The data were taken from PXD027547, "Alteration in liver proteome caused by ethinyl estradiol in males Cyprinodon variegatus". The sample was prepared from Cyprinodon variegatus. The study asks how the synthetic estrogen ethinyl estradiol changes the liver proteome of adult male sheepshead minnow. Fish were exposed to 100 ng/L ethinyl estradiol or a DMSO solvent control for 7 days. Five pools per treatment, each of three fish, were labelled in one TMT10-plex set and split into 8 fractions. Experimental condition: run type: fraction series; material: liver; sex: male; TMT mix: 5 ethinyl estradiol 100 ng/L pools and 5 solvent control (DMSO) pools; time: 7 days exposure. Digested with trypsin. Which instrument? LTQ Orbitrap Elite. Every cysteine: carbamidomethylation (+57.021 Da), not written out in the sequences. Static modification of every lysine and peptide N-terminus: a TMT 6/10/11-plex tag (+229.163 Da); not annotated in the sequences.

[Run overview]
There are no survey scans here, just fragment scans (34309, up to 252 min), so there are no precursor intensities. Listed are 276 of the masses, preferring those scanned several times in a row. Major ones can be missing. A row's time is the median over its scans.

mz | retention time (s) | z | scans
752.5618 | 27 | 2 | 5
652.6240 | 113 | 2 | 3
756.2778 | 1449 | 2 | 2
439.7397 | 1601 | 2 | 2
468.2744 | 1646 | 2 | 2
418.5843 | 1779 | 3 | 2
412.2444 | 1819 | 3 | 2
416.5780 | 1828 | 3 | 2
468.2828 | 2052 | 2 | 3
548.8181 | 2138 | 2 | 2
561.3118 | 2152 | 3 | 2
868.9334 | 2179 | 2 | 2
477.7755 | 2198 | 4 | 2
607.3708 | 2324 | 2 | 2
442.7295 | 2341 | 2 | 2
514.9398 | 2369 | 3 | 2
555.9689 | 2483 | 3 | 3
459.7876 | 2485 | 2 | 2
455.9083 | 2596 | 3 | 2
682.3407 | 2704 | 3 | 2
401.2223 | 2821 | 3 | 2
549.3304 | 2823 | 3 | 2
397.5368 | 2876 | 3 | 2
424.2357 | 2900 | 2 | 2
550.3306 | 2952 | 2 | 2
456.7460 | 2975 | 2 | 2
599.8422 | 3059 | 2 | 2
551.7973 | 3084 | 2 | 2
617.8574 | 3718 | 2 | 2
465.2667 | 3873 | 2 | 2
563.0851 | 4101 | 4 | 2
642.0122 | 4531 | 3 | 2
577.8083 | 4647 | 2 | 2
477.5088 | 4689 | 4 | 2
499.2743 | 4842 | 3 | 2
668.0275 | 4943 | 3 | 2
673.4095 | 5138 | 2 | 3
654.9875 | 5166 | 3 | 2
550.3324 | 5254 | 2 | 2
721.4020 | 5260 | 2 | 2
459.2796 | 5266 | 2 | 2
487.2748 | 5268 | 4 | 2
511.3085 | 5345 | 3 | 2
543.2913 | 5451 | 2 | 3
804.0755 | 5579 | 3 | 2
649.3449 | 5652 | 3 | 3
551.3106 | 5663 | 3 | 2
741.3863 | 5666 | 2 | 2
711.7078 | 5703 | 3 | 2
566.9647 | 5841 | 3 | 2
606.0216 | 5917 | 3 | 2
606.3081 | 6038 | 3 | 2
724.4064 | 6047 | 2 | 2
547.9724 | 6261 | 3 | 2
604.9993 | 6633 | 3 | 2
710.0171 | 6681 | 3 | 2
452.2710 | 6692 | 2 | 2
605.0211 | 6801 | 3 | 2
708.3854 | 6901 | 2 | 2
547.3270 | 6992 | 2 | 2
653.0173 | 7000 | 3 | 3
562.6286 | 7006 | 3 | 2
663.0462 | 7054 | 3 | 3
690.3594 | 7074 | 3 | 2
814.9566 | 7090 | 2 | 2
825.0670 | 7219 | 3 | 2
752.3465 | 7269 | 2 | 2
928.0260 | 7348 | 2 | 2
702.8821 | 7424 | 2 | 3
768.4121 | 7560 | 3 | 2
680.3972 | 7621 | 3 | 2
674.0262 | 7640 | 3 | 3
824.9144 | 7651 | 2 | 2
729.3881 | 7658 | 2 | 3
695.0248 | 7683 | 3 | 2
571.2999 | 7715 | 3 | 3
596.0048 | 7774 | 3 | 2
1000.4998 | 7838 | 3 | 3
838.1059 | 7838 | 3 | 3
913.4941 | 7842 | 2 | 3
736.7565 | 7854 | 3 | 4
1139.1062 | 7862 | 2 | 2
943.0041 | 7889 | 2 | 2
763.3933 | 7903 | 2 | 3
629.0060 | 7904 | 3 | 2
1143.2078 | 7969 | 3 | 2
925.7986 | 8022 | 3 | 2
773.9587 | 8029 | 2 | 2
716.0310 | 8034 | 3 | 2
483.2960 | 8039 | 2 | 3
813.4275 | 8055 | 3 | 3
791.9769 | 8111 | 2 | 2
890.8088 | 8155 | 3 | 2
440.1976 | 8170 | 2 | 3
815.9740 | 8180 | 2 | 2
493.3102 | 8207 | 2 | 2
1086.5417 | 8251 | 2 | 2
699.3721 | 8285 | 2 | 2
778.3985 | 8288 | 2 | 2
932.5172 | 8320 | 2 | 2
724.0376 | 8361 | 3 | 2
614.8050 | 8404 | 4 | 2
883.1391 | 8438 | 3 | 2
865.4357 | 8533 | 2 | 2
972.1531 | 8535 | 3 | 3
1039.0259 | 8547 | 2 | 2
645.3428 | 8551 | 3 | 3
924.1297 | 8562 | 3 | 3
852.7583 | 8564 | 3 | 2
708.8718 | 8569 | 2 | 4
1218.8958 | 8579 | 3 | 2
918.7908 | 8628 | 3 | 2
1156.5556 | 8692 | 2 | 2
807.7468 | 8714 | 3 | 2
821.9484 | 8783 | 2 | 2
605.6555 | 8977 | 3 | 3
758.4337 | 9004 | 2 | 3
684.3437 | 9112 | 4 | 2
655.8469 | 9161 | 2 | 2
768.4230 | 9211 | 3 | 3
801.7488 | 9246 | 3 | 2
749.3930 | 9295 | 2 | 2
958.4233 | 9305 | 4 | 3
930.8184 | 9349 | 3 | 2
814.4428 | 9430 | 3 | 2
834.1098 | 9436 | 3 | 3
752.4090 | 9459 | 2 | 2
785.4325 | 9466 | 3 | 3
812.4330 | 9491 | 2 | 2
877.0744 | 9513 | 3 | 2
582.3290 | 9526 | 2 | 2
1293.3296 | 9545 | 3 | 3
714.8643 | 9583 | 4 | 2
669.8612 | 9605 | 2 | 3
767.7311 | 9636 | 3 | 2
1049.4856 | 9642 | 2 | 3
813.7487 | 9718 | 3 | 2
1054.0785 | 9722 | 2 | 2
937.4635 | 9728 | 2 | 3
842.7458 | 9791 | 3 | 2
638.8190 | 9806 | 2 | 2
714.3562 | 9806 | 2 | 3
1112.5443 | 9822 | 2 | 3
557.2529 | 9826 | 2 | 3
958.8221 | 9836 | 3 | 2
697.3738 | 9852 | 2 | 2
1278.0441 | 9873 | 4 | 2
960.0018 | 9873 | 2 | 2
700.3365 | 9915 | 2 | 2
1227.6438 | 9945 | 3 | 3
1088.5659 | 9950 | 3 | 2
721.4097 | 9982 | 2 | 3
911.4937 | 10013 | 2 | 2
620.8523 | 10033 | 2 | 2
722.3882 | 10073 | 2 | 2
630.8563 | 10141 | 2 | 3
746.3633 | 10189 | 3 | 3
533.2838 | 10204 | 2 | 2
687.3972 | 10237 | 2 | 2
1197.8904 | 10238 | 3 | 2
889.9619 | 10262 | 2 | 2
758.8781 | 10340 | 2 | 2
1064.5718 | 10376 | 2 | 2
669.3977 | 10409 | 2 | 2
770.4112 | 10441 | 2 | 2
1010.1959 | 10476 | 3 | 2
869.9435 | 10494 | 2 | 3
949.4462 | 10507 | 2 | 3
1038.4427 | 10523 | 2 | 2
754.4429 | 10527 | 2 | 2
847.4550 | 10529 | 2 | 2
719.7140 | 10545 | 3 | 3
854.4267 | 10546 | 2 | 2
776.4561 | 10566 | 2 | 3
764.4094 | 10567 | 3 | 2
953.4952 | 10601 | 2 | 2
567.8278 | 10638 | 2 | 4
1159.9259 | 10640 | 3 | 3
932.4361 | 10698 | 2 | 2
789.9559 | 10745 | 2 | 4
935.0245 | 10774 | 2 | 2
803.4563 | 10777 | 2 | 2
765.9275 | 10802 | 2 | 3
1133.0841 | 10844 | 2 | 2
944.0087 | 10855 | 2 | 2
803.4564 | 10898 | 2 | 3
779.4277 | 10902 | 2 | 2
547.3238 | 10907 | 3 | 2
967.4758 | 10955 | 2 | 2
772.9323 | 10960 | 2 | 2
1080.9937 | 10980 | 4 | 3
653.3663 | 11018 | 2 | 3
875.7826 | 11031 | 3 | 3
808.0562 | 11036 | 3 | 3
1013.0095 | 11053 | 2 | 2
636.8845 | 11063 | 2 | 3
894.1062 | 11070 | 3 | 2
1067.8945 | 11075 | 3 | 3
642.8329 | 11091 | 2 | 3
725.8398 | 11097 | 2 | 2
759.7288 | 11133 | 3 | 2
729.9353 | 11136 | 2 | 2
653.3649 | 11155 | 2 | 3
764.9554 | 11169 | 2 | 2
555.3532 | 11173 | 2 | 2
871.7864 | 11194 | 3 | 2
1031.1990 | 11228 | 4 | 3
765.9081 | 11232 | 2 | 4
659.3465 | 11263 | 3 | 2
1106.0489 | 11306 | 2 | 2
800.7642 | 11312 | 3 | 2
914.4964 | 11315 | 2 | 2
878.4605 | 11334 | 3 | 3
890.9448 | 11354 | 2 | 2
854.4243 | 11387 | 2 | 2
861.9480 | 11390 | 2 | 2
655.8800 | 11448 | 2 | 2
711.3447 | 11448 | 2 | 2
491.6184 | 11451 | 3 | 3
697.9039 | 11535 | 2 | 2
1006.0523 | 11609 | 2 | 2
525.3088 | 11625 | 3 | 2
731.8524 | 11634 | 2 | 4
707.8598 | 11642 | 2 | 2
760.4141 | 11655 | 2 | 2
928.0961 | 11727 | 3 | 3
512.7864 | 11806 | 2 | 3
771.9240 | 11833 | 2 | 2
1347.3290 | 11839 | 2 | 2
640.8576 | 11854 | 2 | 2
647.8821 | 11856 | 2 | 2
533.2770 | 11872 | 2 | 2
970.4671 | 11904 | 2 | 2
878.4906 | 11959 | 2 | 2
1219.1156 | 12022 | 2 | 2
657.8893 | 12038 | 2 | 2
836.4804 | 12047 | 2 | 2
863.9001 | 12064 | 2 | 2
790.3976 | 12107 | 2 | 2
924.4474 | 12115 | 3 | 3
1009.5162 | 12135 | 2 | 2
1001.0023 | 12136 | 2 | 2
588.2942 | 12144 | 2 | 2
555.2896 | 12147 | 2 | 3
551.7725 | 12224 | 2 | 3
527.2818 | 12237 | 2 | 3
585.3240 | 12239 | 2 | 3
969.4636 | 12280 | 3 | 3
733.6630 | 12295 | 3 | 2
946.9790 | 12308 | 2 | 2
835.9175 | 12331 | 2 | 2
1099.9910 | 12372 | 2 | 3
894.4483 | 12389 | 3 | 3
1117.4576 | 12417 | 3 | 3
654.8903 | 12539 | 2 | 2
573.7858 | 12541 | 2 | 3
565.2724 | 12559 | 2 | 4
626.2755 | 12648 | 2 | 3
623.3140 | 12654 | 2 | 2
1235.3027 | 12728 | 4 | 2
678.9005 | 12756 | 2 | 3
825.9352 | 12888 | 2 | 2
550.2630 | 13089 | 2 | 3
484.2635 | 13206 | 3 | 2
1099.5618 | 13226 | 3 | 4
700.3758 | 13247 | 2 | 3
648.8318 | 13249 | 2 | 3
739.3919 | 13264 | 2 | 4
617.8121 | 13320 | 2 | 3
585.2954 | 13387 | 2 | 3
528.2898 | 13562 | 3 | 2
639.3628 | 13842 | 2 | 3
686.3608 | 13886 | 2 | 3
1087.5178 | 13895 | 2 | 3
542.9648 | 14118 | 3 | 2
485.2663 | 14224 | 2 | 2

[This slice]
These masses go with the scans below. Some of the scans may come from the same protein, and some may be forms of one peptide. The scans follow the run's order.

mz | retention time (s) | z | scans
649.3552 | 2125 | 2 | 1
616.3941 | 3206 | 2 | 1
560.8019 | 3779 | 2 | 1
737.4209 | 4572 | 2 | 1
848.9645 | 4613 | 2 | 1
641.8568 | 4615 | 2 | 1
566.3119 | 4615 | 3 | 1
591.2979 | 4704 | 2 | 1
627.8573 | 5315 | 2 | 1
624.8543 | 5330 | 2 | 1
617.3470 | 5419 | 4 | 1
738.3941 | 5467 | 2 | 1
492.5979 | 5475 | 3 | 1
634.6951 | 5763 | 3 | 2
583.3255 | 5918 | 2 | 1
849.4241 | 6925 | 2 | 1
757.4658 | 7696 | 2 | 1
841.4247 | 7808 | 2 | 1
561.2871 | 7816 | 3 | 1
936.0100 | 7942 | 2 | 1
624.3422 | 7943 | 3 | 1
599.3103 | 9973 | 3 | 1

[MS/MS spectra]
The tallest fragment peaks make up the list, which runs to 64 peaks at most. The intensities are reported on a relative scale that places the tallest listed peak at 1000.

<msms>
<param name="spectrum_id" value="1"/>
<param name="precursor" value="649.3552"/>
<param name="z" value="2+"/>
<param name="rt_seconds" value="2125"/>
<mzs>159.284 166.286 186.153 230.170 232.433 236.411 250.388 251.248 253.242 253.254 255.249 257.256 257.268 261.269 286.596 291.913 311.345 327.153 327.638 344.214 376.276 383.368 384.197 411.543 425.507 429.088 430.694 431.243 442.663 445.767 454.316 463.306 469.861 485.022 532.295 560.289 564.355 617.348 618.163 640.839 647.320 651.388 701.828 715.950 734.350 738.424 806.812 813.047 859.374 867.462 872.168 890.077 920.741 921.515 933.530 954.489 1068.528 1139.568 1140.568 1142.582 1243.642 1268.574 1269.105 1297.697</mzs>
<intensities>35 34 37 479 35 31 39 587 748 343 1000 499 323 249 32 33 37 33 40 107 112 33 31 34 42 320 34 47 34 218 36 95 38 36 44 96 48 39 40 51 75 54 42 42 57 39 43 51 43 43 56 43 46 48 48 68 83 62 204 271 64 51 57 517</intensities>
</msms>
What each peak is: 376.28 (y_1 +K); 463.31 (y_2 +S); 564.36 (y_3 +T); 651.39 (y_4 +S); 738.42 (y_5 +S); 867.46 (y_6 +E); 954.49 (y_7 +S); 344.21 (b_1 +N); 431.24 (b_2 +S); 560.29 (b_3 +E); 647.32 (b_4 +S); 734.35 (b_5 +S); 532.30 (a_3); 640.84 (prec-NH3++); 1297.70 (prec); 230.17 (cleaved tag)
Suggested sequence: NSESSTSK, fairly high, 90%
Source protein: Y-box binding protein 2 (A0A3Q2DPP5)

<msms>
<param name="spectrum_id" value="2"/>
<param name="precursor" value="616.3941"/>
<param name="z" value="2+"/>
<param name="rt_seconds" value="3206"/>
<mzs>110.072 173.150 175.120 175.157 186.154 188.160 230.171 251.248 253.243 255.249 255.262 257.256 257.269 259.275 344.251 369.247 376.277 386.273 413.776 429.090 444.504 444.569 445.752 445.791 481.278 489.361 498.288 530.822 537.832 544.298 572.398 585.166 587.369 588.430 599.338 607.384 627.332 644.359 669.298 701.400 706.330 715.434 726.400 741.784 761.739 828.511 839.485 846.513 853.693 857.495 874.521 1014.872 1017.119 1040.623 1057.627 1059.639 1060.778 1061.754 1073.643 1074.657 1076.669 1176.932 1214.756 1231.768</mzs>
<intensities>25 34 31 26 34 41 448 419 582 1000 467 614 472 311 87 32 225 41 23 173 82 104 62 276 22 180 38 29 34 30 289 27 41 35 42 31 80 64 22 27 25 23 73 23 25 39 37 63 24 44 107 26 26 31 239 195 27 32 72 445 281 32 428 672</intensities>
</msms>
What each peak is: nothing assigned
Suggested sequence: no reliable match

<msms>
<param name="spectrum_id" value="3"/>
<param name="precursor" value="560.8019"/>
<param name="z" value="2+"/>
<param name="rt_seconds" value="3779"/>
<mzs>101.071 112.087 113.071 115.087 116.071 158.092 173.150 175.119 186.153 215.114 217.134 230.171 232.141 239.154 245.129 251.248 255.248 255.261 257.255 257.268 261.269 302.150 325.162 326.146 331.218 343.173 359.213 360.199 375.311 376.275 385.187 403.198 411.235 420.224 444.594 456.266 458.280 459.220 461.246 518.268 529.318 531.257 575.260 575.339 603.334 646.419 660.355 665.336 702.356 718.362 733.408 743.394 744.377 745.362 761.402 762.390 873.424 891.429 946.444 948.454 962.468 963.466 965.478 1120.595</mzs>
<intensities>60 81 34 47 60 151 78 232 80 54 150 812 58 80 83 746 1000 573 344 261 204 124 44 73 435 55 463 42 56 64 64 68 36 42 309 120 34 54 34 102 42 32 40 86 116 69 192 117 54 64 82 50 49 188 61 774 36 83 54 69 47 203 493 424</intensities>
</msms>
What each peak is: 175.12 (y_1 +R); 232.14 (y_2 +G); 360.20 (y_3 +Q); 461.25 (y_4 +T); 518.27 (y_5 +G); 665.34 (y_6 +F); 762.39 (y_7 +P); 359.21 (b_1 +E); 456.27 (b_2 +P); 603.33 (b_3 +F); 660.36 (b_4 +G); 761.40 (b_5 +T); 158.09 (y_1-NH3); 215.11 (y_2-NH3); 343.17 (y_3-NH3); 744.38 (y_7-H2O); 745.36 (y_7-NH3); 743.39 (b_5-H2O); 331.22 (a_1); 575.34 (a_3); 733.41 (a_5); 1120.60 (prec); 302.15 (internal PFG); 403.20 (internal PFGT); 531.26 (internal PFGTQ); 101.07 (imm(Q)); 112.09 (imm(R-NH3)); 230.17 (cleaved tag)
Suggested sequence: EPFGTQGR, high, 99%
Source protein: Glucose-6-phosphate 1-dehydrogenase (A0A3Q2D628)

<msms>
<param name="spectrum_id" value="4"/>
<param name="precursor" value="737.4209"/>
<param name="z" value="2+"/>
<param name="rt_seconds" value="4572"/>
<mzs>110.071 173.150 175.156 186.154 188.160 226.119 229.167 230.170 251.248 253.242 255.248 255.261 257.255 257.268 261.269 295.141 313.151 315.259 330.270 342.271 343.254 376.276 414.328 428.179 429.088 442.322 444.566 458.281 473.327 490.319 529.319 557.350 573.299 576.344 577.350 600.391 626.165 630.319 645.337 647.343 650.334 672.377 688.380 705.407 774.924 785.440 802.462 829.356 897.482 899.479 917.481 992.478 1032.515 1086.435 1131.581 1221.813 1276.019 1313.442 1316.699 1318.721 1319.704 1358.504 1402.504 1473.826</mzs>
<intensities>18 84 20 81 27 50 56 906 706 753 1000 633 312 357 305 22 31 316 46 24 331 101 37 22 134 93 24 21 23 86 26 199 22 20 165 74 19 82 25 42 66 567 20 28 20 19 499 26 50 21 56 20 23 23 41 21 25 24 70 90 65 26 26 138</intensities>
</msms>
What each peak is: 376.28 (y_1 +K); 490.32 (y_2 +N); 577.35 (y_3 +S); 705.41 (y_4 +Q); 802.46 (y_5 +P); 917.48 (y_6 +D); 1032.52 (y_7 +D); 1131.58 (y_8 +V); 343.25 (b_1 +I); 442.32 (b_2 +V); 557.35 (b_3 +D); 672.38 (b_4 +D); 897.48 (b_6 +PQ); 688.38 (y_4-NH3); 785.44 (y_5-NH3); 899.48 (y_6-H2O); 315.26 (a_1); 414.33 (a_2); 1473.83 (prec); 295.14 (internal PQS-H2O); 313.15 (internal PQS); 428.18 (internal DPQS); 230.17 (cleaved tag)
Suggested sequence: IVDDPQSNK, high, 99%
Source protein: non-specific serine/threonine protein kinase (A0A3Q2D2P8)

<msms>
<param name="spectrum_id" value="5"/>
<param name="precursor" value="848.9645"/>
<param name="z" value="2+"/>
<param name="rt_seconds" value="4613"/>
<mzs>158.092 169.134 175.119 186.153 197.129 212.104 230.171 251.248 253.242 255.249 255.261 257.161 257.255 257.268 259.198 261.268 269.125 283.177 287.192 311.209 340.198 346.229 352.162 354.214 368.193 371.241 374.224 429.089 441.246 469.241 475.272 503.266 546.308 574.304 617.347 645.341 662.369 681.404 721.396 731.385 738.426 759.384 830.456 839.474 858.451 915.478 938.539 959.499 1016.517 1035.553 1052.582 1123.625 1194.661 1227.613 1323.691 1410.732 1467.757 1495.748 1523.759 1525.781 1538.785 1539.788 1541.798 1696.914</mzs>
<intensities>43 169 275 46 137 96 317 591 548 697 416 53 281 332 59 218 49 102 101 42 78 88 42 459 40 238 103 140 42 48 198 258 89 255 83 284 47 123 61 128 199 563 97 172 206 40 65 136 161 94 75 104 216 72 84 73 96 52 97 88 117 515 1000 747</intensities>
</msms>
What each peak is: 175.12 (y_1 +R); 371.24 (y_3 +PV); 681.40 (y_7); 738.43 (y_8 +G); 839.47 (y_9 +T); 938.54 (y_10 +V); 1052.58 (y_11 +N); 1123.63 (y_12 +A); 1194.66 (y_13 +A); 1323.69 (y_14 +E); 1410.73 (y_15 +S); 287.19 (b_1 +G); 374.22 (b_2 +S); 503.27 (b_3 +E); 574.30 (b_4 +A); 645.34 (b_5 +A); 759.38 (b_6 +N); 858.45 (b_7 +V); 959.50 (b_8 +T); 1016.52 (b_9 +G); 1227.61 (b_12 +PGG); 158.09 (y_1-NH3); 257.16 (y_2-NH3); 354.21 (y_3-NH3); 721.40 (y_8-NH3); 1035.55 (y_11-NH3); 259.20 (a_1); 346.23 (a_2); 475.27 (a_3); 546.31 (a_4); 617.35 (a_5); 731.39 (a_6); 830.46 (a_7); 1696.91 (prec); 212.10 (internal GPG); 269.13 (internal GPGG); 230.17 (cleaved tag)
Suggested sequence: GSEAANVTGPGGVPVR, high, 99%
Source protein: Y-box binding protein 2 (A0A3Q2DPP5)

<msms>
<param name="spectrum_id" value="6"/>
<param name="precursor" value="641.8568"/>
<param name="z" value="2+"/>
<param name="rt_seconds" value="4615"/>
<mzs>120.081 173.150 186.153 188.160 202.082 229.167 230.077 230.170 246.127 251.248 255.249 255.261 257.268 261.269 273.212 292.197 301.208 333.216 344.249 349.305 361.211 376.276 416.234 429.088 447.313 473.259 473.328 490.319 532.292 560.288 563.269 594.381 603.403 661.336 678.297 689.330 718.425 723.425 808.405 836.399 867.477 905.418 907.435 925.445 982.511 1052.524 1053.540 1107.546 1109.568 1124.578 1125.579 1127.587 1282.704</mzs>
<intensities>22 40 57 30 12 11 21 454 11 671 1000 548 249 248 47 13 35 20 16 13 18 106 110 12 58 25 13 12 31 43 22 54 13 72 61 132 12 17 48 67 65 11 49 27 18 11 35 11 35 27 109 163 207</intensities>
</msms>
What each peak is: 376.28 (y_1 +K); 447.31 (y_2 +A); 594.38 (y_3 +F); 723.43 (y_4 +E); 867.48 (y_6 +GS); 982.51 (y_7 +D); 301.21 (b_1 +A); 416.23 (b_2 +D); 473.26 (b_3 +G); 560.29 (b_4 +S); 689.33 (b_5 +E); 836.40 (b_6 +F); 907.44 (b_7 +A); 273.21 (a_1); 532.29 (a_4); 661.34 (a_5); 808.41 (a_6); 1282.70 (prec); 120.08 (imm(F)); 230.17 (cleaved tag)
Suggested sequence: ADGSEFAK, high, 99%
Source protein: 3-hydroxyisobutyryl-CoA hydrolase (A0A3Q2EJ06)
Further peaks fit a co-eluting peptide: MSDDINK, charge 2, m/z 640.85; its peaks: 490.32 (y_2); 563.27 (b_3); 603.40 (y_3); 678.30 (b_4); 718.43 (y_4); 905.42 (b_6)

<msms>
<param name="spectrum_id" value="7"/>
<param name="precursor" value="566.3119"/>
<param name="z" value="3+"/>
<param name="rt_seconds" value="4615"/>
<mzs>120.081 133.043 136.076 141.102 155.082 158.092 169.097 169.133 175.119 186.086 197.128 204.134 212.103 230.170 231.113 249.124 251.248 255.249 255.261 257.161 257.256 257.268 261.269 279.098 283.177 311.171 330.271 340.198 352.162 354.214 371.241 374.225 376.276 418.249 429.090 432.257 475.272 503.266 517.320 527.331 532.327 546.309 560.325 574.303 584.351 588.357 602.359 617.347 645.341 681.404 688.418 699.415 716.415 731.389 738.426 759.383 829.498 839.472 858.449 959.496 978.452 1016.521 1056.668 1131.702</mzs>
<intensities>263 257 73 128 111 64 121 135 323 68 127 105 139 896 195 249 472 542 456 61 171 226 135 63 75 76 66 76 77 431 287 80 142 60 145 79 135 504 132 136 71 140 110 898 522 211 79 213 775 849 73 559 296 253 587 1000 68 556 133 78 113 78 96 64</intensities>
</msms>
Same neutral mass as scan 5, at another charge and at about the same time. The peaks in common include scan 5's b_7, b_8, b_9, y_1, y_3, y_7, y_8 and y_9.
What each peak is: 175.12 (y_1 +R); 371.24 (y_3 +PV); 527.33 (y_5 +GV); 584.35 (y_6 +G); 681.40 (y_7 +P); 738.43 (y_8 +G); 839.47 (y_9 +T); 374.23 (b_2 +GS); 503.27 (b_3 +E); 574.30 (b_4 +A); 645.34 (b_5 +A); 759.38 (b_6 +N); 858.45 (b_7 +V); 959.50 (b_8 +T); 1016.52 (b_9 +G); 158.09 (y_1-NH3); 257.16 (y_2-NH3); 354.21 (y_3-NH3); 475.27 (a_3); 546.31 (a_4); 617.35 (a_5); 731.39 (a_6); 155.08 (internal GP); 169.13 (internal VP-CO); 186.09 (internal AN); 197.13 (internal VP); 212.10 (internal GPG); 311.17 (internal PGGV); 230.17 (cleaved tag)
Suggested sequence: GSEAANVTGPGGVPVR, high, 99%
Source protein: Y-box binding protein 2 (A0A3Q2DPP5)

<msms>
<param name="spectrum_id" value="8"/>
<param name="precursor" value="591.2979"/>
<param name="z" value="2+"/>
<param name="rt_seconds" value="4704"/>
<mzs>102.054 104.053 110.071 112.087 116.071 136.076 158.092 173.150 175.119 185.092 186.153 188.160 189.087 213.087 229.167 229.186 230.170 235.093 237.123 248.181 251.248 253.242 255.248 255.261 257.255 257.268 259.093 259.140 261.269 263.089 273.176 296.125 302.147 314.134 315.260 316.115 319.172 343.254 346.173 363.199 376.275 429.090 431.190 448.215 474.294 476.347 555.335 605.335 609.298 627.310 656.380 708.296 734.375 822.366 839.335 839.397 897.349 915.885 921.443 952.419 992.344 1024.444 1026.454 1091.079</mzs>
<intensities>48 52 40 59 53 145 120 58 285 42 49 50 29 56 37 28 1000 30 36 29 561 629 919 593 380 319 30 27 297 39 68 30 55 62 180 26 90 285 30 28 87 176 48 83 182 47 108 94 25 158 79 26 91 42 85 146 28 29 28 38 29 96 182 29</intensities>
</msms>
What each peak is: 175.12 (y_1 +R); 319.17 (y_3 +GS); 448.22 (y_4 +E); 708.30 (y_6 +ME); 839.34 (y_7 +M); 343.25 (b_1 +I); 474.29 (b_2 +M); 605.34 (b_3 +M); 734.38 (b_4 +E); 158.09 (y_1-NH3); 302.15 (y_3-NH3); 431.19 (y_4-NH3); 315.26 (a_1); 102.05 (imm(E)); 104.05 (imm(M)); 112.09 (imm(R-NH3)); 230.17 (cleaved tag)
Suggested sequence: IMMEEGSR, high, 99%
Source protein: Dihydrolipoamide acetyltransferase component of pyruvate dehydrogenase complex (A0A3Q2FNH4)
Further peaks fit a co-eluting peptide: LPDTYSTR, charge 2, m/z 591.32; its peaks: 363.20 (y_3); 555.34 (b_3); 627.31 (y_5); 656.38 (b_4)

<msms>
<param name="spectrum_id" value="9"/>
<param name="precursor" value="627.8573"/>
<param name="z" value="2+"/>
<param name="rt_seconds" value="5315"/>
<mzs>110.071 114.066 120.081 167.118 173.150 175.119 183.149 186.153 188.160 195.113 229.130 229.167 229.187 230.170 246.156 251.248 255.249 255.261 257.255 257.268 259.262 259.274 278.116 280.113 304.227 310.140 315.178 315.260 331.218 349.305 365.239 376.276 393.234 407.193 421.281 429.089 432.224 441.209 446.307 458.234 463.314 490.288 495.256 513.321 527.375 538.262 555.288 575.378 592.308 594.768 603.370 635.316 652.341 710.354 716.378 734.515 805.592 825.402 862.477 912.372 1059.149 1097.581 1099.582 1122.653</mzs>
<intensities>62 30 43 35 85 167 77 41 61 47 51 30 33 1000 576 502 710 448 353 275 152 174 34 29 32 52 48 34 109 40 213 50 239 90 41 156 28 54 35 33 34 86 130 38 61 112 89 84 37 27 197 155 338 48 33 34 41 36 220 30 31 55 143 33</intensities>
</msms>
What each peak is: 175.12 (y_1 +R); 246.16 (y_2 +A); 458.23 (y_4 +PD); 555.29 (y_5 +P); 652.34 (y_6 +P); 862.48 (y_8 +PI); 393.23 (b_1 +Y); 490.29 (b_2 +P); 603.37 (b_3 +I); 229.13 (y_2-NH3); 441.21 (y_4-NH3); 538.26 (y_5-NH3); 635.32 (y_6-NH3); 365.24 (a_1); 575.38 (a_3); 310.14 (internal PPD); 407.19 (internal PPPD); 230.17 (cleaved tag)
Suggested sequence: YPIPPPDAR, high, 99%
Source protein: Dual specificity mitogen-activated protein kinase kinase 2 (A0A3Q2D8C9)

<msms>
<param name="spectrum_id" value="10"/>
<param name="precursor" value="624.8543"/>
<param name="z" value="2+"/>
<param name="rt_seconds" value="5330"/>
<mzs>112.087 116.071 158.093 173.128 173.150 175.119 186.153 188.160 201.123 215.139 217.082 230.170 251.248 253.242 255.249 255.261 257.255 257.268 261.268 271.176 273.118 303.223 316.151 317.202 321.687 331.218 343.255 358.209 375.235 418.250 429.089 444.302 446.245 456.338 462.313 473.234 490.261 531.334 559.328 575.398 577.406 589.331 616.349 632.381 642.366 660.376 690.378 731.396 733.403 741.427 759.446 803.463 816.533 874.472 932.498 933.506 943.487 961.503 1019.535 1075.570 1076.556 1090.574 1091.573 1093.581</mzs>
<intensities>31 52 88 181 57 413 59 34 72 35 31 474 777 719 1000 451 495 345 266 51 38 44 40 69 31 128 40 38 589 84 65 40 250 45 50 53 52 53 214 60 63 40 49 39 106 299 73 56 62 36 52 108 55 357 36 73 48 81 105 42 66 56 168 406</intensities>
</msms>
What each peak is: 175.12 (y_1 +R); 375.24 (y_3 +SI); 490.26 (y_4 +D); 589.33 (y_5 +V); 690.38 (y_6 +T); 803.46 (y_7 +L); 932.50 (y_8 +E); 317.20 (b_1 +S); 446.25 (b_2 +E); 559.33 (b_3 +L); 660.38 (b_4 +T); 759.45 (b_5 +V); 874.47 (b_6 +D); 961.50 (b_7 +S); 158.09 (y_1-NH3); 271.18 (y_2-NH3); 358.21 (y_3-NH3); 473.23 (y_4-NH3); 642.37 (b_4-H2O); 741.43 (b_5-H2O); 943.49 (b_7-H2O); 418.25 (a_2); 531.33 (a_3); 632.38 (a_4); 933.51 (a_7); 316.15 (internal TVD); 112.09 (imm(R-NH3)); 230.17 (cleaved tag)
Suggested sequence: SELTVDSIR, high, 99%
Source protein: Glucose-6-phosphate 1-dehydrogenase (A0A3Q2D628)

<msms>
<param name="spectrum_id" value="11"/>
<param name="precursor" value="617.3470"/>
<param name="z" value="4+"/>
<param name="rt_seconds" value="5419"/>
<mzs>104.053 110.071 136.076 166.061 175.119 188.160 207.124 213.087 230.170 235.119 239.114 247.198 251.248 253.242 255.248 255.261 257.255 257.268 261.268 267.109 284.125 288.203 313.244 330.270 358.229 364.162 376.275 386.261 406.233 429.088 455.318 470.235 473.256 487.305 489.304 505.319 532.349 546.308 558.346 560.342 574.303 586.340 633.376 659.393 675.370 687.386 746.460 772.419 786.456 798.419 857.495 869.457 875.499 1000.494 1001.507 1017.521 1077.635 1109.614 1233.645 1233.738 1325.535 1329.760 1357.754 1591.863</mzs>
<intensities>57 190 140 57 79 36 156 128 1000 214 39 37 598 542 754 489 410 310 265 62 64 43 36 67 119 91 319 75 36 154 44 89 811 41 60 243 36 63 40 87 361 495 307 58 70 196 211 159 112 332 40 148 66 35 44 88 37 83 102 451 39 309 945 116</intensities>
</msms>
What each peak is: 376.28 (y_1 +K); 505.32 (y_2 +E); 633.38 (y_3 +Q); 746.46 (y_4 +I); 875.50 (y_5 +E); 1109.61 (y_7 +PH); 358.23 (b_1 +Q); 473.26 (b_2 +D); 586.34 (b_3 +L); 798.42 (b_5 +PD); 869.46 (b_6 +A); 1000.49 (b_7 +M); 1357.75 (b_8 +K); 1591.86 (b_10 +PH); 574.30 (b_11+++ +E); 487.31 (y_2-H2O); 857.50 (y_5-H2O); 546.31 (y_7-H2O++); 558.35 (a_3); 1329.76 (a_8); 284.13 (internal PDA); 364.16 (internal PHE); 560.34 (internal AMK); 675.37 (internal DAMK); 772.42 (internal PDAMK); 104.05 (imm(M)); 110.07 (imm(H)); 230.17 (cleaved tag)
Suggested sequence: QDLPDAMKPHEIQEK, high, 99%
Source protein: ADP-ribosylation factor 6 (A0A3Q2D4A2)

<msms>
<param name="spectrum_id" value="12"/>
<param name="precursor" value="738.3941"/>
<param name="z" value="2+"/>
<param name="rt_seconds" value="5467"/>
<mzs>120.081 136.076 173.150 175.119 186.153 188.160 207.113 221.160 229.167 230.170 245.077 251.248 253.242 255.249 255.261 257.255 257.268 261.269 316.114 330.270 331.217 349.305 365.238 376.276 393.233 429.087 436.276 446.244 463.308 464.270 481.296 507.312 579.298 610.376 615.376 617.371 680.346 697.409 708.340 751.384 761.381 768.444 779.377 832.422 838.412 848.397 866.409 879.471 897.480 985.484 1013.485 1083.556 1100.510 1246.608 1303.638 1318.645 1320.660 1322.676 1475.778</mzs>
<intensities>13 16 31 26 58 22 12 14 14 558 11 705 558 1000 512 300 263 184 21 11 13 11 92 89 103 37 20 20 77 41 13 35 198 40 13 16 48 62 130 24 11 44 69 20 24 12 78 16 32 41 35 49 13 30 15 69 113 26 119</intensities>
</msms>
What each peak is: 376.28 (y_1 +K); 463.31 (y_2 +S); 610.38 (y_3 +F); 697.41 (y_4 +S); 768.44 (y_5 +A); 897.48 (y_6 +E); 1083.56 (y_8 +AD); 393.23 (b_1 +Y); 464.27 (b_2 +A); 579.30 (b_3 +D); 708.34 (b_4 +E); 779.38 (b_5 +A); 866.41 (b_6 +S); 1013.49 (b_7 +F); 1100.51 (b_8 +S); 879.47 (y_6-H2O); 848.40 (b_6-H2O); 365.24 (a_1); 436.28 (a_2); 680.35 (a_4); 751.38 (a_5); 838.41 (a_6); 985.48 (a_7); 1475.78 (prec); 120.08 (imm(F)); 136.08 (imm(Y)); 230.17 (cleaved tag)
Suggested sequence: YADEASFSK, high, 99%
Source protein: Glucose-6-phosphate 1-dehydrogenase (A0A3Q2D628)

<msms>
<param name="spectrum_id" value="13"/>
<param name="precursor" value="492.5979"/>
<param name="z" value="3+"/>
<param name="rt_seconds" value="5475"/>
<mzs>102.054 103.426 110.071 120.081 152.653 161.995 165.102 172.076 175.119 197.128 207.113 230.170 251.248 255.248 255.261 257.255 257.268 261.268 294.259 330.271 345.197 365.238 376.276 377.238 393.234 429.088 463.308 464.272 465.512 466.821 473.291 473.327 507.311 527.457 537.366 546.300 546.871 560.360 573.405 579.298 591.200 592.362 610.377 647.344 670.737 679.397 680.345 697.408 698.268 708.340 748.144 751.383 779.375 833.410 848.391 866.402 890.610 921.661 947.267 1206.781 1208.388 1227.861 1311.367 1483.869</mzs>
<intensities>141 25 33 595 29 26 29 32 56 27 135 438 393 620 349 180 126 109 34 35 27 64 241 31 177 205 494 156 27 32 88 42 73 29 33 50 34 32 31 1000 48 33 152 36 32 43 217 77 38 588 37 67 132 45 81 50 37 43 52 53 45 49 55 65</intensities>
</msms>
The same neutral mass as scan 12, in a different charge state and at about the same time. Recurring here: scan 12's b_3, b_4, b_5, b_6, y_1, y_2, y_3 and y_4.
What each peak is: 376.28 (y_1 +K); 463.31 (y_2 +S); 610.38 (y_3 +F); 697.41 (y_4 +S); 393.23 (b_1 +Y); 464.27 (b_2 +A); 579.30 (b_3 +D); 708.34 (b_4 +E); 779.38 (b_5 +A); 866.40 (b_6 +S); 592.36 (y_3-H2O); 679.40 (y_4-H2O); 848.39 (b_6-H2O); 365.24 (a_1); 680.35 (a_4); 751.38 (a_5); 102.05 (imm(E)); 120.08 (imm(F)); 230.17 (cleaved tag)
Suggested sequence: YADEASFSK, high, 99%
Source protein: Glucose-6-phosphate 1-dehydrogenase (A0A3Q2D628)

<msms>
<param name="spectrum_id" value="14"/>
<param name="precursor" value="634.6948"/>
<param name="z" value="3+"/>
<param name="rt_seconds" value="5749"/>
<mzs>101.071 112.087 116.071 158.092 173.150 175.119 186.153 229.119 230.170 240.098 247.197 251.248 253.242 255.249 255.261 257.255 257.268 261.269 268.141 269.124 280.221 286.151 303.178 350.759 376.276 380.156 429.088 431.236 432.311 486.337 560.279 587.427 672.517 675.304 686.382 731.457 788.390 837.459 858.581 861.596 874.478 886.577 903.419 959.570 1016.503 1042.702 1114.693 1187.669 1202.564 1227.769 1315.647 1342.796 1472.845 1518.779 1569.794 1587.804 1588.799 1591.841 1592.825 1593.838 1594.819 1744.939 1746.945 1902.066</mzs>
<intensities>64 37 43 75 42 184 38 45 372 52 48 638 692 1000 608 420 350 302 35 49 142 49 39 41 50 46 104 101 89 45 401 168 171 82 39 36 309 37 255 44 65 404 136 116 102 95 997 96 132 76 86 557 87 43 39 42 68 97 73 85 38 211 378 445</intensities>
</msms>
What each peak is: 175.12 (y_1 +R); 303.18 (y_2 +Q); 431.24 (y_3 +Q); 560.28 (y_4 +E); 675.30 (y_5 +D); 788.39 (y_6 +L); 903.42 (y_7 +D); 1016.50 (y_8 +L); 1202.56 (y_10 +GE); 1315.65 (y_11 +L); 587.43 (b_1 +K); 350.76 (b_2++ +L); 886.58 (b_4 +GE); 1114.69 (b_6 +LD); 1227.77 (b_7 +L); 1342.80 (b_8 +D); 158.09 (y_1-NH3); 286.15 (y_2-NH3); 672.52 (a_2); 858.58 (a_4); 1902.07 (prec); 101.07 (imm(Q)); 112.09 (imm(R-NH3)); 230.17 (cleaved tag)
Suggested sequence: KLGELDLDEQQR, high, 99%
Source protein: Dual specificity mitogen-activated protein kinase kinase 2 (A0A3Q2D8C9)

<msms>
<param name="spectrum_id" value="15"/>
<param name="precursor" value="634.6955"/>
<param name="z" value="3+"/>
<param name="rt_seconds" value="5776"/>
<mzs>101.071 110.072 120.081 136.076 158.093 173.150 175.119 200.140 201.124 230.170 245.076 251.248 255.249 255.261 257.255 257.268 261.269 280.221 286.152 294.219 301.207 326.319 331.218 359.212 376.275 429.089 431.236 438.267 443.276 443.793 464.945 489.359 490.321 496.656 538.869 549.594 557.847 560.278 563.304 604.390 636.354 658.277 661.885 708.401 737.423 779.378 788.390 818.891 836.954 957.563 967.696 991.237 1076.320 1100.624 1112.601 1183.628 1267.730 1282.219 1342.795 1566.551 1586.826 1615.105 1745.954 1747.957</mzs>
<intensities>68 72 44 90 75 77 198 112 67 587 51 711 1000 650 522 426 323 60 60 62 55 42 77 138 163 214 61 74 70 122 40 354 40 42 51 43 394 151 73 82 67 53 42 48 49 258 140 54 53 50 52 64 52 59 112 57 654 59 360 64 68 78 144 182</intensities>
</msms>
Same precursor as scan 14 and at about the same time. The peaks in common include scan 14's b_8, y_1, y_3, y_4 and y_6.
What each peak is: 175.12 (y_1 +R); 431.24 (y_3 +QQ); 560.28 (y_4 +E); 788.39 (y_6 +LD); 294.22 (b_1++ +K); 443.79 (b_4++ +LGE); 557.85 (b_6++ +LD); 1342.80 (b_8 +LD); 158.09 (y_1-NH3); 286.15 (y_2-NH3); 658.28 (y_5-NH3); 101.07 (imm(Q)); 230.17 (cleaved tag)
Suggested sequence: KLGELDLDEQQR, high, 99%
Source protein: Dual specificity mitogen-activated protein kinase kinase 2 (A0A3Q2D8C9)

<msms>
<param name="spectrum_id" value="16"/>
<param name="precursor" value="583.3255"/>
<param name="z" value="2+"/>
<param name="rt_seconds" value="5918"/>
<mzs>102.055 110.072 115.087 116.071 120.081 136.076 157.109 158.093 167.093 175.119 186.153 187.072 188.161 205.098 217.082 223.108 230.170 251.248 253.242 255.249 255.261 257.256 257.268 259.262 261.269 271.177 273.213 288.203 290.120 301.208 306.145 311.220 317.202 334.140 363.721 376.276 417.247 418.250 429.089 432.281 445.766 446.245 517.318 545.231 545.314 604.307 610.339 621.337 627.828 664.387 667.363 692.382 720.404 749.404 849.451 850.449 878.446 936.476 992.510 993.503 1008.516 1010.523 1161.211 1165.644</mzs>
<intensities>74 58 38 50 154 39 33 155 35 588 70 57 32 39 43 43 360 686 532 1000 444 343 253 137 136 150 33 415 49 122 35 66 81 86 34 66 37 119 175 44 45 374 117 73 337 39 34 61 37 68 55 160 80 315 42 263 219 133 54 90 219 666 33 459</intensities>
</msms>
What each peak is: 175.12 (y_1 +R); 288.20 (y_2 +L); 417.25 (y_3 +E); 621.34 (y_5 +FG); 720.40 (y_6 +V); 849.45 (y_7 +E); 317.20 (b_1 +S); 446.25 (b_2 +E); 545.31 (b_3 +V); 692.38 (b_4 +F); 749.40 (b_5 +G); 878.45 (b_6 +E); 157.11 (y_1-H2O); 158.09 (y_1-NH3); 271.18 (y_2-NH3); 604.31 (y_5-NH3); 418.25 (a_2); 517.32 (a_3); 664.39 (a_4); 850.45 (a_6); 1165.64 (prec); 334.14 (internal FGE); 102.06 (imm(E)); 120.08 (imm(F)); 230.17 (cleaved tag)
Suggested sequence: SEVFGELR, high, 99%
Source protein: Glucose-6-phosphate 1-dehydrogenase (A0A3Q2D628)

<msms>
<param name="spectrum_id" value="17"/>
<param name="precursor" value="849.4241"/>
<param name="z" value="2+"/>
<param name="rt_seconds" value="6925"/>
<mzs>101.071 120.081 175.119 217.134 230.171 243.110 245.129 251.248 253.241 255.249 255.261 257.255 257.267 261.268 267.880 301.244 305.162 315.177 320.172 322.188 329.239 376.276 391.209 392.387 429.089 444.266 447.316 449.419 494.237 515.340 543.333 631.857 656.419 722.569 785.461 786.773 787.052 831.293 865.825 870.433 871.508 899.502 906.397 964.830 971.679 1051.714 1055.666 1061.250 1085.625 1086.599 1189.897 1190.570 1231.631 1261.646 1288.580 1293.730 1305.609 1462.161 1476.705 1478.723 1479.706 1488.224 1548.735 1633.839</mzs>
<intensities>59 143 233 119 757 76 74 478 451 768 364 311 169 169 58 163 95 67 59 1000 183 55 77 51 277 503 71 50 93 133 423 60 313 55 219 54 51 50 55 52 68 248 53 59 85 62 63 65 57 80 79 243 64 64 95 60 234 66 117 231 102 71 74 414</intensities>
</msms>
What each peak is: 175.12 (y_1 +R); 322.19 (y_2 +F); 329.24 (b_1 +V); 444.27 (b_2 +D); 543.33 (b_3 +V); 656.42 (b_4 +L); 785.46 (b_5 +E); 899.50 (b_6 +N); 305.16 (y_2-NH3); 1305.61 (y_11-CH4SO); 301.24 (a_1); 515.34 (a_3); 871.51 (a_6); 101.07 (imm(Q)); 120.08 (imm(F)); 230.17 (cleaved tag)
Suggested sequence: VDVLENQSM[Oxidation]DFR, high, 99%
Source protein: glutathione transferase (A0A3Q2D4A8)

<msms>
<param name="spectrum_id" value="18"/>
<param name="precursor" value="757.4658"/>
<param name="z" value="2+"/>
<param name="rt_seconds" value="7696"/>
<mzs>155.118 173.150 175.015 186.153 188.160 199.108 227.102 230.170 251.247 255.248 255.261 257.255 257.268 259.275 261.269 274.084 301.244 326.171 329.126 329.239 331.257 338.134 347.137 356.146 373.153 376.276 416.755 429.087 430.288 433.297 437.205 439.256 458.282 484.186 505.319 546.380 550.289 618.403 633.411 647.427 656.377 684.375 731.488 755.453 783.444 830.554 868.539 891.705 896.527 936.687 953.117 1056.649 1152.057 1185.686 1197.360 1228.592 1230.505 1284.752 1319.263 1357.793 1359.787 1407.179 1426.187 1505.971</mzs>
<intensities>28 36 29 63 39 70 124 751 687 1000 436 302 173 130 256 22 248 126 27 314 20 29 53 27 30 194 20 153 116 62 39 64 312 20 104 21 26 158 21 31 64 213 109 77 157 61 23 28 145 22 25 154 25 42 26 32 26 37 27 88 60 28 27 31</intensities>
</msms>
What each peak is: 376.28 (y_1 +K); 505.32 (y_2 +E); 618.40 (y_3 +L); 731.49 (y_4 +L); 830.55 (y_5 +V); 1056.65 (y_7 +PE); 1185.69 (y_8 +E); 329.24 (b_1 +V); 458.28 (b_2 +E); 684.38 (b_4 +PE); 783.44 (b_5 +V); 896.53 (b_6 +L); 301.24 (a_1); 430.29 (a_2); 656.38 (a_4); 755.45 (a_5); 868.54 (a_6); 326.17 (internal PEV); 338.13 (internal EPE-H2O); 356.15 (internal EPE); 439.26 (internal PEVL); 230.17 (cleaved tag)
Suggested sequence: VEPEVLLEK, high, 99%
Source protein: 3-hydroxyisobutyryl-CoA hydrolase (A0A3Q2EJ06)

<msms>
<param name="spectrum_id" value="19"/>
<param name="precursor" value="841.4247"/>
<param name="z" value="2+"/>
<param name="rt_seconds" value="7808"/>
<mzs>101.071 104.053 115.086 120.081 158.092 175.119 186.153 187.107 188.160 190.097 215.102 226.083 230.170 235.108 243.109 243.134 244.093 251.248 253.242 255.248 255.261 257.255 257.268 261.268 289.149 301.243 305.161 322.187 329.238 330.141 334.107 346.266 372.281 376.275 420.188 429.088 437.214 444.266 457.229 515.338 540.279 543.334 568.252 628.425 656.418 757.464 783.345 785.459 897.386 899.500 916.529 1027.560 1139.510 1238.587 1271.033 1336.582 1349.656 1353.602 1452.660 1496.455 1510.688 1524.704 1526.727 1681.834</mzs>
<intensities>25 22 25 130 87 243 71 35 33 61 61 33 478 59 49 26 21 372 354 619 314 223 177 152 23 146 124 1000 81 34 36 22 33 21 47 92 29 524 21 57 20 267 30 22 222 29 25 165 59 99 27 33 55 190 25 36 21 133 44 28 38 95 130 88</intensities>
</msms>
Relative to scan 17, this peptide measures about 16.00 Da lighter. Shared peaks include scan 17's b_1, b_2, b_3, b_4, b_5, b_6, y_1 and y_2.
What each peak is: 175.12 (y_1 +R); 322.19 (y_2 +F); 437.21 (y_3 +D); 568.25 (y_4 +M); 783.35 (y_6 +QS); 897.39 (y_7 +N); 1139.51 (y_9 +LE); 1238.59 (y_10 +V); 1353.60 (y_11 +D); 329.24 (b_1 +V); 444.27 (b_2 +D); 543.33 (b_3 +V); 656.42 (b_4 +L); 785.46 (b_5 +E); 899.50 (b_6 +N); 1027.56 (b_7 +Q); 158.09 (y_1-NH3); 305.16 (y_2-NH3); 420.19 (y_3-NH3); 1336.58 (y_11-NH3); 301.24 (a_1); 515.34 (a_3); 628.43 (a_4); 757.46 (a_5); 1681.83 (prec); 187.11 (internal DV-CO); 215.10 (internal DV); 226.08 (internal EN-H2O); 243.11 (internal NQ); 243.13 (internal LE); 244.09 (internal EN); 330.14 (internal NQS); 334.11 (internal SMD); 457.23 (internal DVLE); 101.07 (imm(Q)); 104.05 (imm(M)); 120.08 (imm(F)); 230.17 (cleaved tag)
Suggested sequence: VDVLENQSMDFR, high, 99%
Source protein: glutathione transferase (A0A3Q2D4A8)

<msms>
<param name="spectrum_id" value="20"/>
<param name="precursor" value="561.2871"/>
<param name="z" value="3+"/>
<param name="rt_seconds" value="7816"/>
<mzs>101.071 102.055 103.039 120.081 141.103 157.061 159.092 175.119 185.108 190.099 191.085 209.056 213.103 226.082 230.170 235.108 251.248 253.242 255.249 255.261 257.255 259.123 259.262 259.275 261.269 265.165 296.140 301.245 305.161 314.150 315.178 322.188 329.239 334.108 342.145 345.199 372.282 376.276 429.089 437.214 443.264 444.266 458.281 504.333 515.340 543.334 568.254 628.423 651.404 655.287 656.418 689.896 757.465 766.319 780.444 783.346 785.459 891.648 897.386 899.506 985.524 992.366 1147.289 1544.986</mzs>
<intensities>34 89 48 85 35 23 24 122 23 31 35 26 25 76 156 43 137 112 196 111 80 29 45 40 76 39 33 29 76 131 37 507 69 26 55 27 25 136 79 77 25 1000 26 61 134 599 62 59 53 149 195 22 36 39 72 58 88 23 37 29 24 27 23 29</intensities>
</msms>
The same neutral mass as scan 19, in a different charge state and at about the same time. The peaks in common include that scan's b_5, b_6, y_1, y_2, y_3, y_4, y_6 and y_7.
What each peak is: 175.12 (y_1 +R); 322.19 (y_2 +F); 437.21 (y_3 +D); 568.25 (y_4 +M); 655.29 (y_5 +S); 783.35 (y_6 +Q); 897.39 (y_7 +N); 329.24 (b_1 +V); 444.27 (b_2 +D); 543.33 (b_3 +V); 656.42 (b_4 +L); 785.46 (b_5 +E); 899.51 (b_6 +N); 305.16 (y_2-NH3); 766.32 (y_6-NH3); 301.25 (a_1); 515.34 (a_3); 628.42 (a_4); 757.47 (a_5); 334.11 (internal SMD); 101.07 (imm(Q)); 102.06 (imm(E)); 120.08 (imm(F)); 230.17 (cleaved tag)
Suggested sequence: VDVLENQSMDFR, high, 99%
Source protein: glutathione transferase (A0A3Q2D4A8)

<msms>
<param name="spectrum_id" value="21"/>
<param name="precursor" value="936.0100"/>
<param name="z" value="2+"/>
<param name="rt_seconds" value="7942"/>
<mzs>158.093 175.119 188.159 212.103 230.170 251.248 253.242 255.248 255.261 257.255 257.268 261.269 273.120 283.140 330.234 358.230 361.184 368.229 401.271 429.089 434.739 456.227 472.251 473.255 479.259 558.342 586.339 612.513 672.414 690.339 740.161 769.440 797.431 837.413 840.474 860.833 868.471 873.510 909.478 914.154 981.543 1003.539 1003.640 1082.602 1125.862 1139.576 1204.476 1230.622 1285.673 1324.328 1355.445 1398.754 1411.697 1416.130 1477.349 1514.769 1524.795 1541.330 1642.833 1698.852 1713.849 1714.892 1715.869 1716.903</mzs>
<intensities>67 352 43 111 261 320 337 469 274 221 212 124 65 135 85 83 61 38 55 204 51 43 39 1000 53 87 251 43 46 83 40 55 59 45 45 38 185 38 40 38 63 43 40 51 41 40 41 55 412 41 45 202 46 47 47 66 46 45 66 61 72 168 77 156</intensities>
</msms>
What each peak is: 175.12 (y_1 +R); 361.18 (y_3 +AD); 690.34 (y_6 +SEL); 1003.54 (y_9 +LTV); 1285.67 (y_12 +PNA); 1398.75 (y_13 +L); 358.23 (b_1 +Q); 473.26 (b_2 +D); 586.34 (b_3 +L); 797.43 (b_5 +PN); 868.47 (b_6 +A); 1082.60 (b_8 +LT); 158.09 (y_1-NH3); 273.12 (y_2-NH3); 456.23 (b_2-NH3); 330.23 (a_1); 558.34 (a_3); 769.44 (a_5); 840.47 (a_6); 212.10 (internal PN); 283.14 (internal PNA); 230.17 (cleaved tag)
Suggested sequence: QDLPNALTVSELADR, high, 99%
Source protein: ADP-ribosylation factor (A0A3Q2CUN9)

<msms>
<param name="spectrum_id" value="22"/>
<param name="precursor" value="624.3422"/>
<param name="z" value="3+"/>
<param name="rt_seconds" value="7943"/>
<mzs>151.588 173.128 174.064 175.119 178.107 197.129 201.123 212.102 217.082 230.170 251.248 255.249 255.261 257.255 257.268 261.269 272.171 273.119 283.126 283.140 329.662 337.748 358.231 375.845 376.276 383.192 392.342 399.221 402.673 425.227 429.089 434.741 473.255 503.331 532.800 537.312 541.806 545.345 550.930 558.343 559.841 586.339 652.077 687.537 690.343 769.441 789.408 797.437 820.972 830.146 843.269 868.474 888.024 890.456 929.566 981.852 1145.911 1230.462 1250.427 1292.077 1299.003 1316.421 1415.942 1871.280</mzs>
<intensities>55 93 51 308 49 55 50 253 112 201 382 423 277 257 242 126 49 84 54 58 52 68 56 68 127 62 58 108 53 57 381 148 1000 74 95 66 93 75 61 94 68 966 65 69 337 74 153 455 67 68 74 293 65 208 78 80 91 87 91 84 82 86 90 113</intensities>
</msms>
Same neutral mass as scan 21, at another charge and at about the same time. Shared peaks include that scan's b_1, b_2, b_3, b_5, b_6, y_1 and y_6.
What each peak is: 175.12 (y_1 +R); 690.34 (y_6); 789.41 (y_7 +V); 890.46 (y_8 +T); 358.23 (b_1 +Q); 473.26 (b_2 +D); 586.34 (b_3 +L); 797.44 (b_5 +PN); 868.47 (b_6 +A); 273.12 (y_2-NH3); 558.34 (a_3); 769.44 (a_5); 173.13 (internal TV-CO); 201.12 (internal TV); 212.10 (internal PN); 217.08 (internal SE); 283.14 (internal PNA); 230.17 (cleaved tag)
Suggested sequence: QDLPNALTVSELADR, high, 99%
Source protein: ADP-ribosylation factor (A0A3Q2CUN9)

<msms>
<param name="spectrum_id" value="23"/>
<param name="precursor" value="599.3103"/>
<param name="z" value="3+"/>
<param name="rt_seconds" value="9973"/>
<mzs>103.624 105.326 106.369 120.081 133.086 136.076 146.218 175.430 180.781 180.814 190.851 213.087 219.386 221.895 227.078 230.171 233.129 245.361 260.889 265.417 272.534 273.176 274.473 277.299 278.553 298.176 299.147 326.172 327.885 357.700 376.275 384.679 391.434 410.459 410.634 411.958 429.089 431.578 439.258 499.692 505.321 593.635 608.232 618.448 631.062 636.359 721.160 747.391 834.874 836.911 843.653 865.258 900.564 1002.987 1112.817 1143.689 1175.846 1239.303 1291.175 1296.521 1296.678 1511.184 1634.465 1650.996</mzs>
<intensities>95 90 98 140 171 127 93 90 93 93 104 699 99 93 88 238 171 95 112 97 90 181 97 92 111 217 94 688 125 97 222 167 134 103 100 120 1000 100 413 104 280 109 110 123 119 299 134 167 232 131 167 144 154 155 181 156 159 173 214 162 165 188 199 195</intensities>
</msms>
What each peak is: nothing assigned
Suggested sequence: unknown

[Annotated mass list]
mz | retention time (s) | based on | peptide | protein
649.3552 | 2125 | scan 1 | NSESSTSK | Y-box binding protein 2 (A0A3Q2DPP5)
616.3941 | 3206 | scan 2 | no label | -
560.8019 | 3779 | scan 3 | EPFGTQGR | Glucose-6-phosphate 1-dehydrogenase (A0A3Q2D628)
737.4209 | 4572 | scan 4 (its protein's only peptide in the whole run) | IVDDPQSNK | non-specific serine/threonine protein kinase (A0A3Q2D2P8) (rests on one peptide)
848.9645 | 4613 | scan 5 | GSEAANVTGPGGVPVR | Y-box binding protein 2 (A0A3Q2DPP5)
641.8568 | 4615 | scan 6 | ADGSEFAK | 3-hydroxyisobutyryl-CoA hydrolase (A0A3Q2EJ06)
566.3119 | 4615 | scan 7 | GSEAANVTGPGGVPVR | Y-box binding protein 2 (A0A3Q2DPP5)
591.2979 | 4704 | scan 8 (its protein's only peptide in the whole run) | IMMEEGSR | Dihydrolipoamide acetyltransferase component of pyruvate dehydrogenase complex (A0A3Q2FNH4) (rests on one peptide)
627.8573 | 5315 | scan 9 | YPIPPPDAR | Dual specificity mitogen-activated protein kinase kinase 2 (A0A3Q2D8C9)
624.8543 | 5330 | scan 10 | SELTVDSIR | Glucose-6-phosphate 1-dehydrogenase (A0A3Q2D628)
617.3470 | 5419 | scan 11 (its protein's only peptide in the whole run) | QDLPDAMKPHEIQEK | ADP-ribosylation factor 6 (A0A3Q2D4A2) (rests on one peptide)
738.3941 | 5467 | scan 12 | YADEASFSK | Glucose-6-phosphate 1-dehydrogenase (A0A3Q2D628)
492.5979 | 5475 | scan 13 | YADEASFSK | Glucose-6-phosphate 1-dehydrogenase (A0A3Q2D628)
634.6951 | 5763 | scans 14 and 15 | KLGELDLDEQQR | Dual specificity mitogen-activated protein kinase kinase 2 (A0A3Q2D8C9)
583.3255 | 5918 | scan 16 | SEVFGELR | Glucose-6-phosphate 1-dehydrogenase (A0A3Q2D628)
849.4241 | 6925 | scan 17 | VDVLENQSM[Oxidation]DFR | glutathione transferase (A0A3Q2D4A8)
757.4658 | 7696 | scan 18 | VEPEVLLEK | 3-hydroxyisobutyryl-CoA hydrolase (A0A3Q2EJ06)
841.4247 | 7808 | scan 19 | VDVLENQSMDFR | glutathione transferase (A0A3Q2D4A8)
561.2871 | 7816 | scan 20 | VDVLENQSMDFR | glutathione transferase (A0A3Q2D4A8)
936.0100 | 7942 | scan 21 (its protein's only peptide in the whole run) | QDLPNALTVSELADR | ADP-ribosylation factor (A0A3Q2CUN9) (rests on one peptide)
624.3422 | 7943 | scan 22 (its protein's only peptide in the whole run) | QDLPNALTVSELADR | ADP-ribosylation factor (A0A3Q2CUN9) (rests on one peptide)
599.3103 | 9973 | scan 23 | no label | -

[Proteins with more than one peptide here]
- Scans 1, 5 and 7: 2 peptides of Y-box binding protein 2 (A0A3Q2DPP5). These scans cover residues 90-105 and 263-270 of its 331 residues.
- Scans 3, 10, 12, 13 and 16: 4 peptides of Glucose-6-phosphate 1-dehydrogenase (A0A3Q2D628). These scans cover residues 8-15, 71-79, 110-118 and 237-244 of its 513 residues.
- Scans 6 and 18: 2 peptides of 3-hydroxyisobutyryl-CoA hydrolase (A0A3Q2EJ06). These scans cover residues 30-38 and 282-289 of its 382 residues.
- Scans 9, 14 and 15: 2 peptides of Dual specificity mitogen-activated protein kinase kinase 2 (A0A3Q2D8C9). These scans cover residues 39-50 and 264-272 of its 399 residues.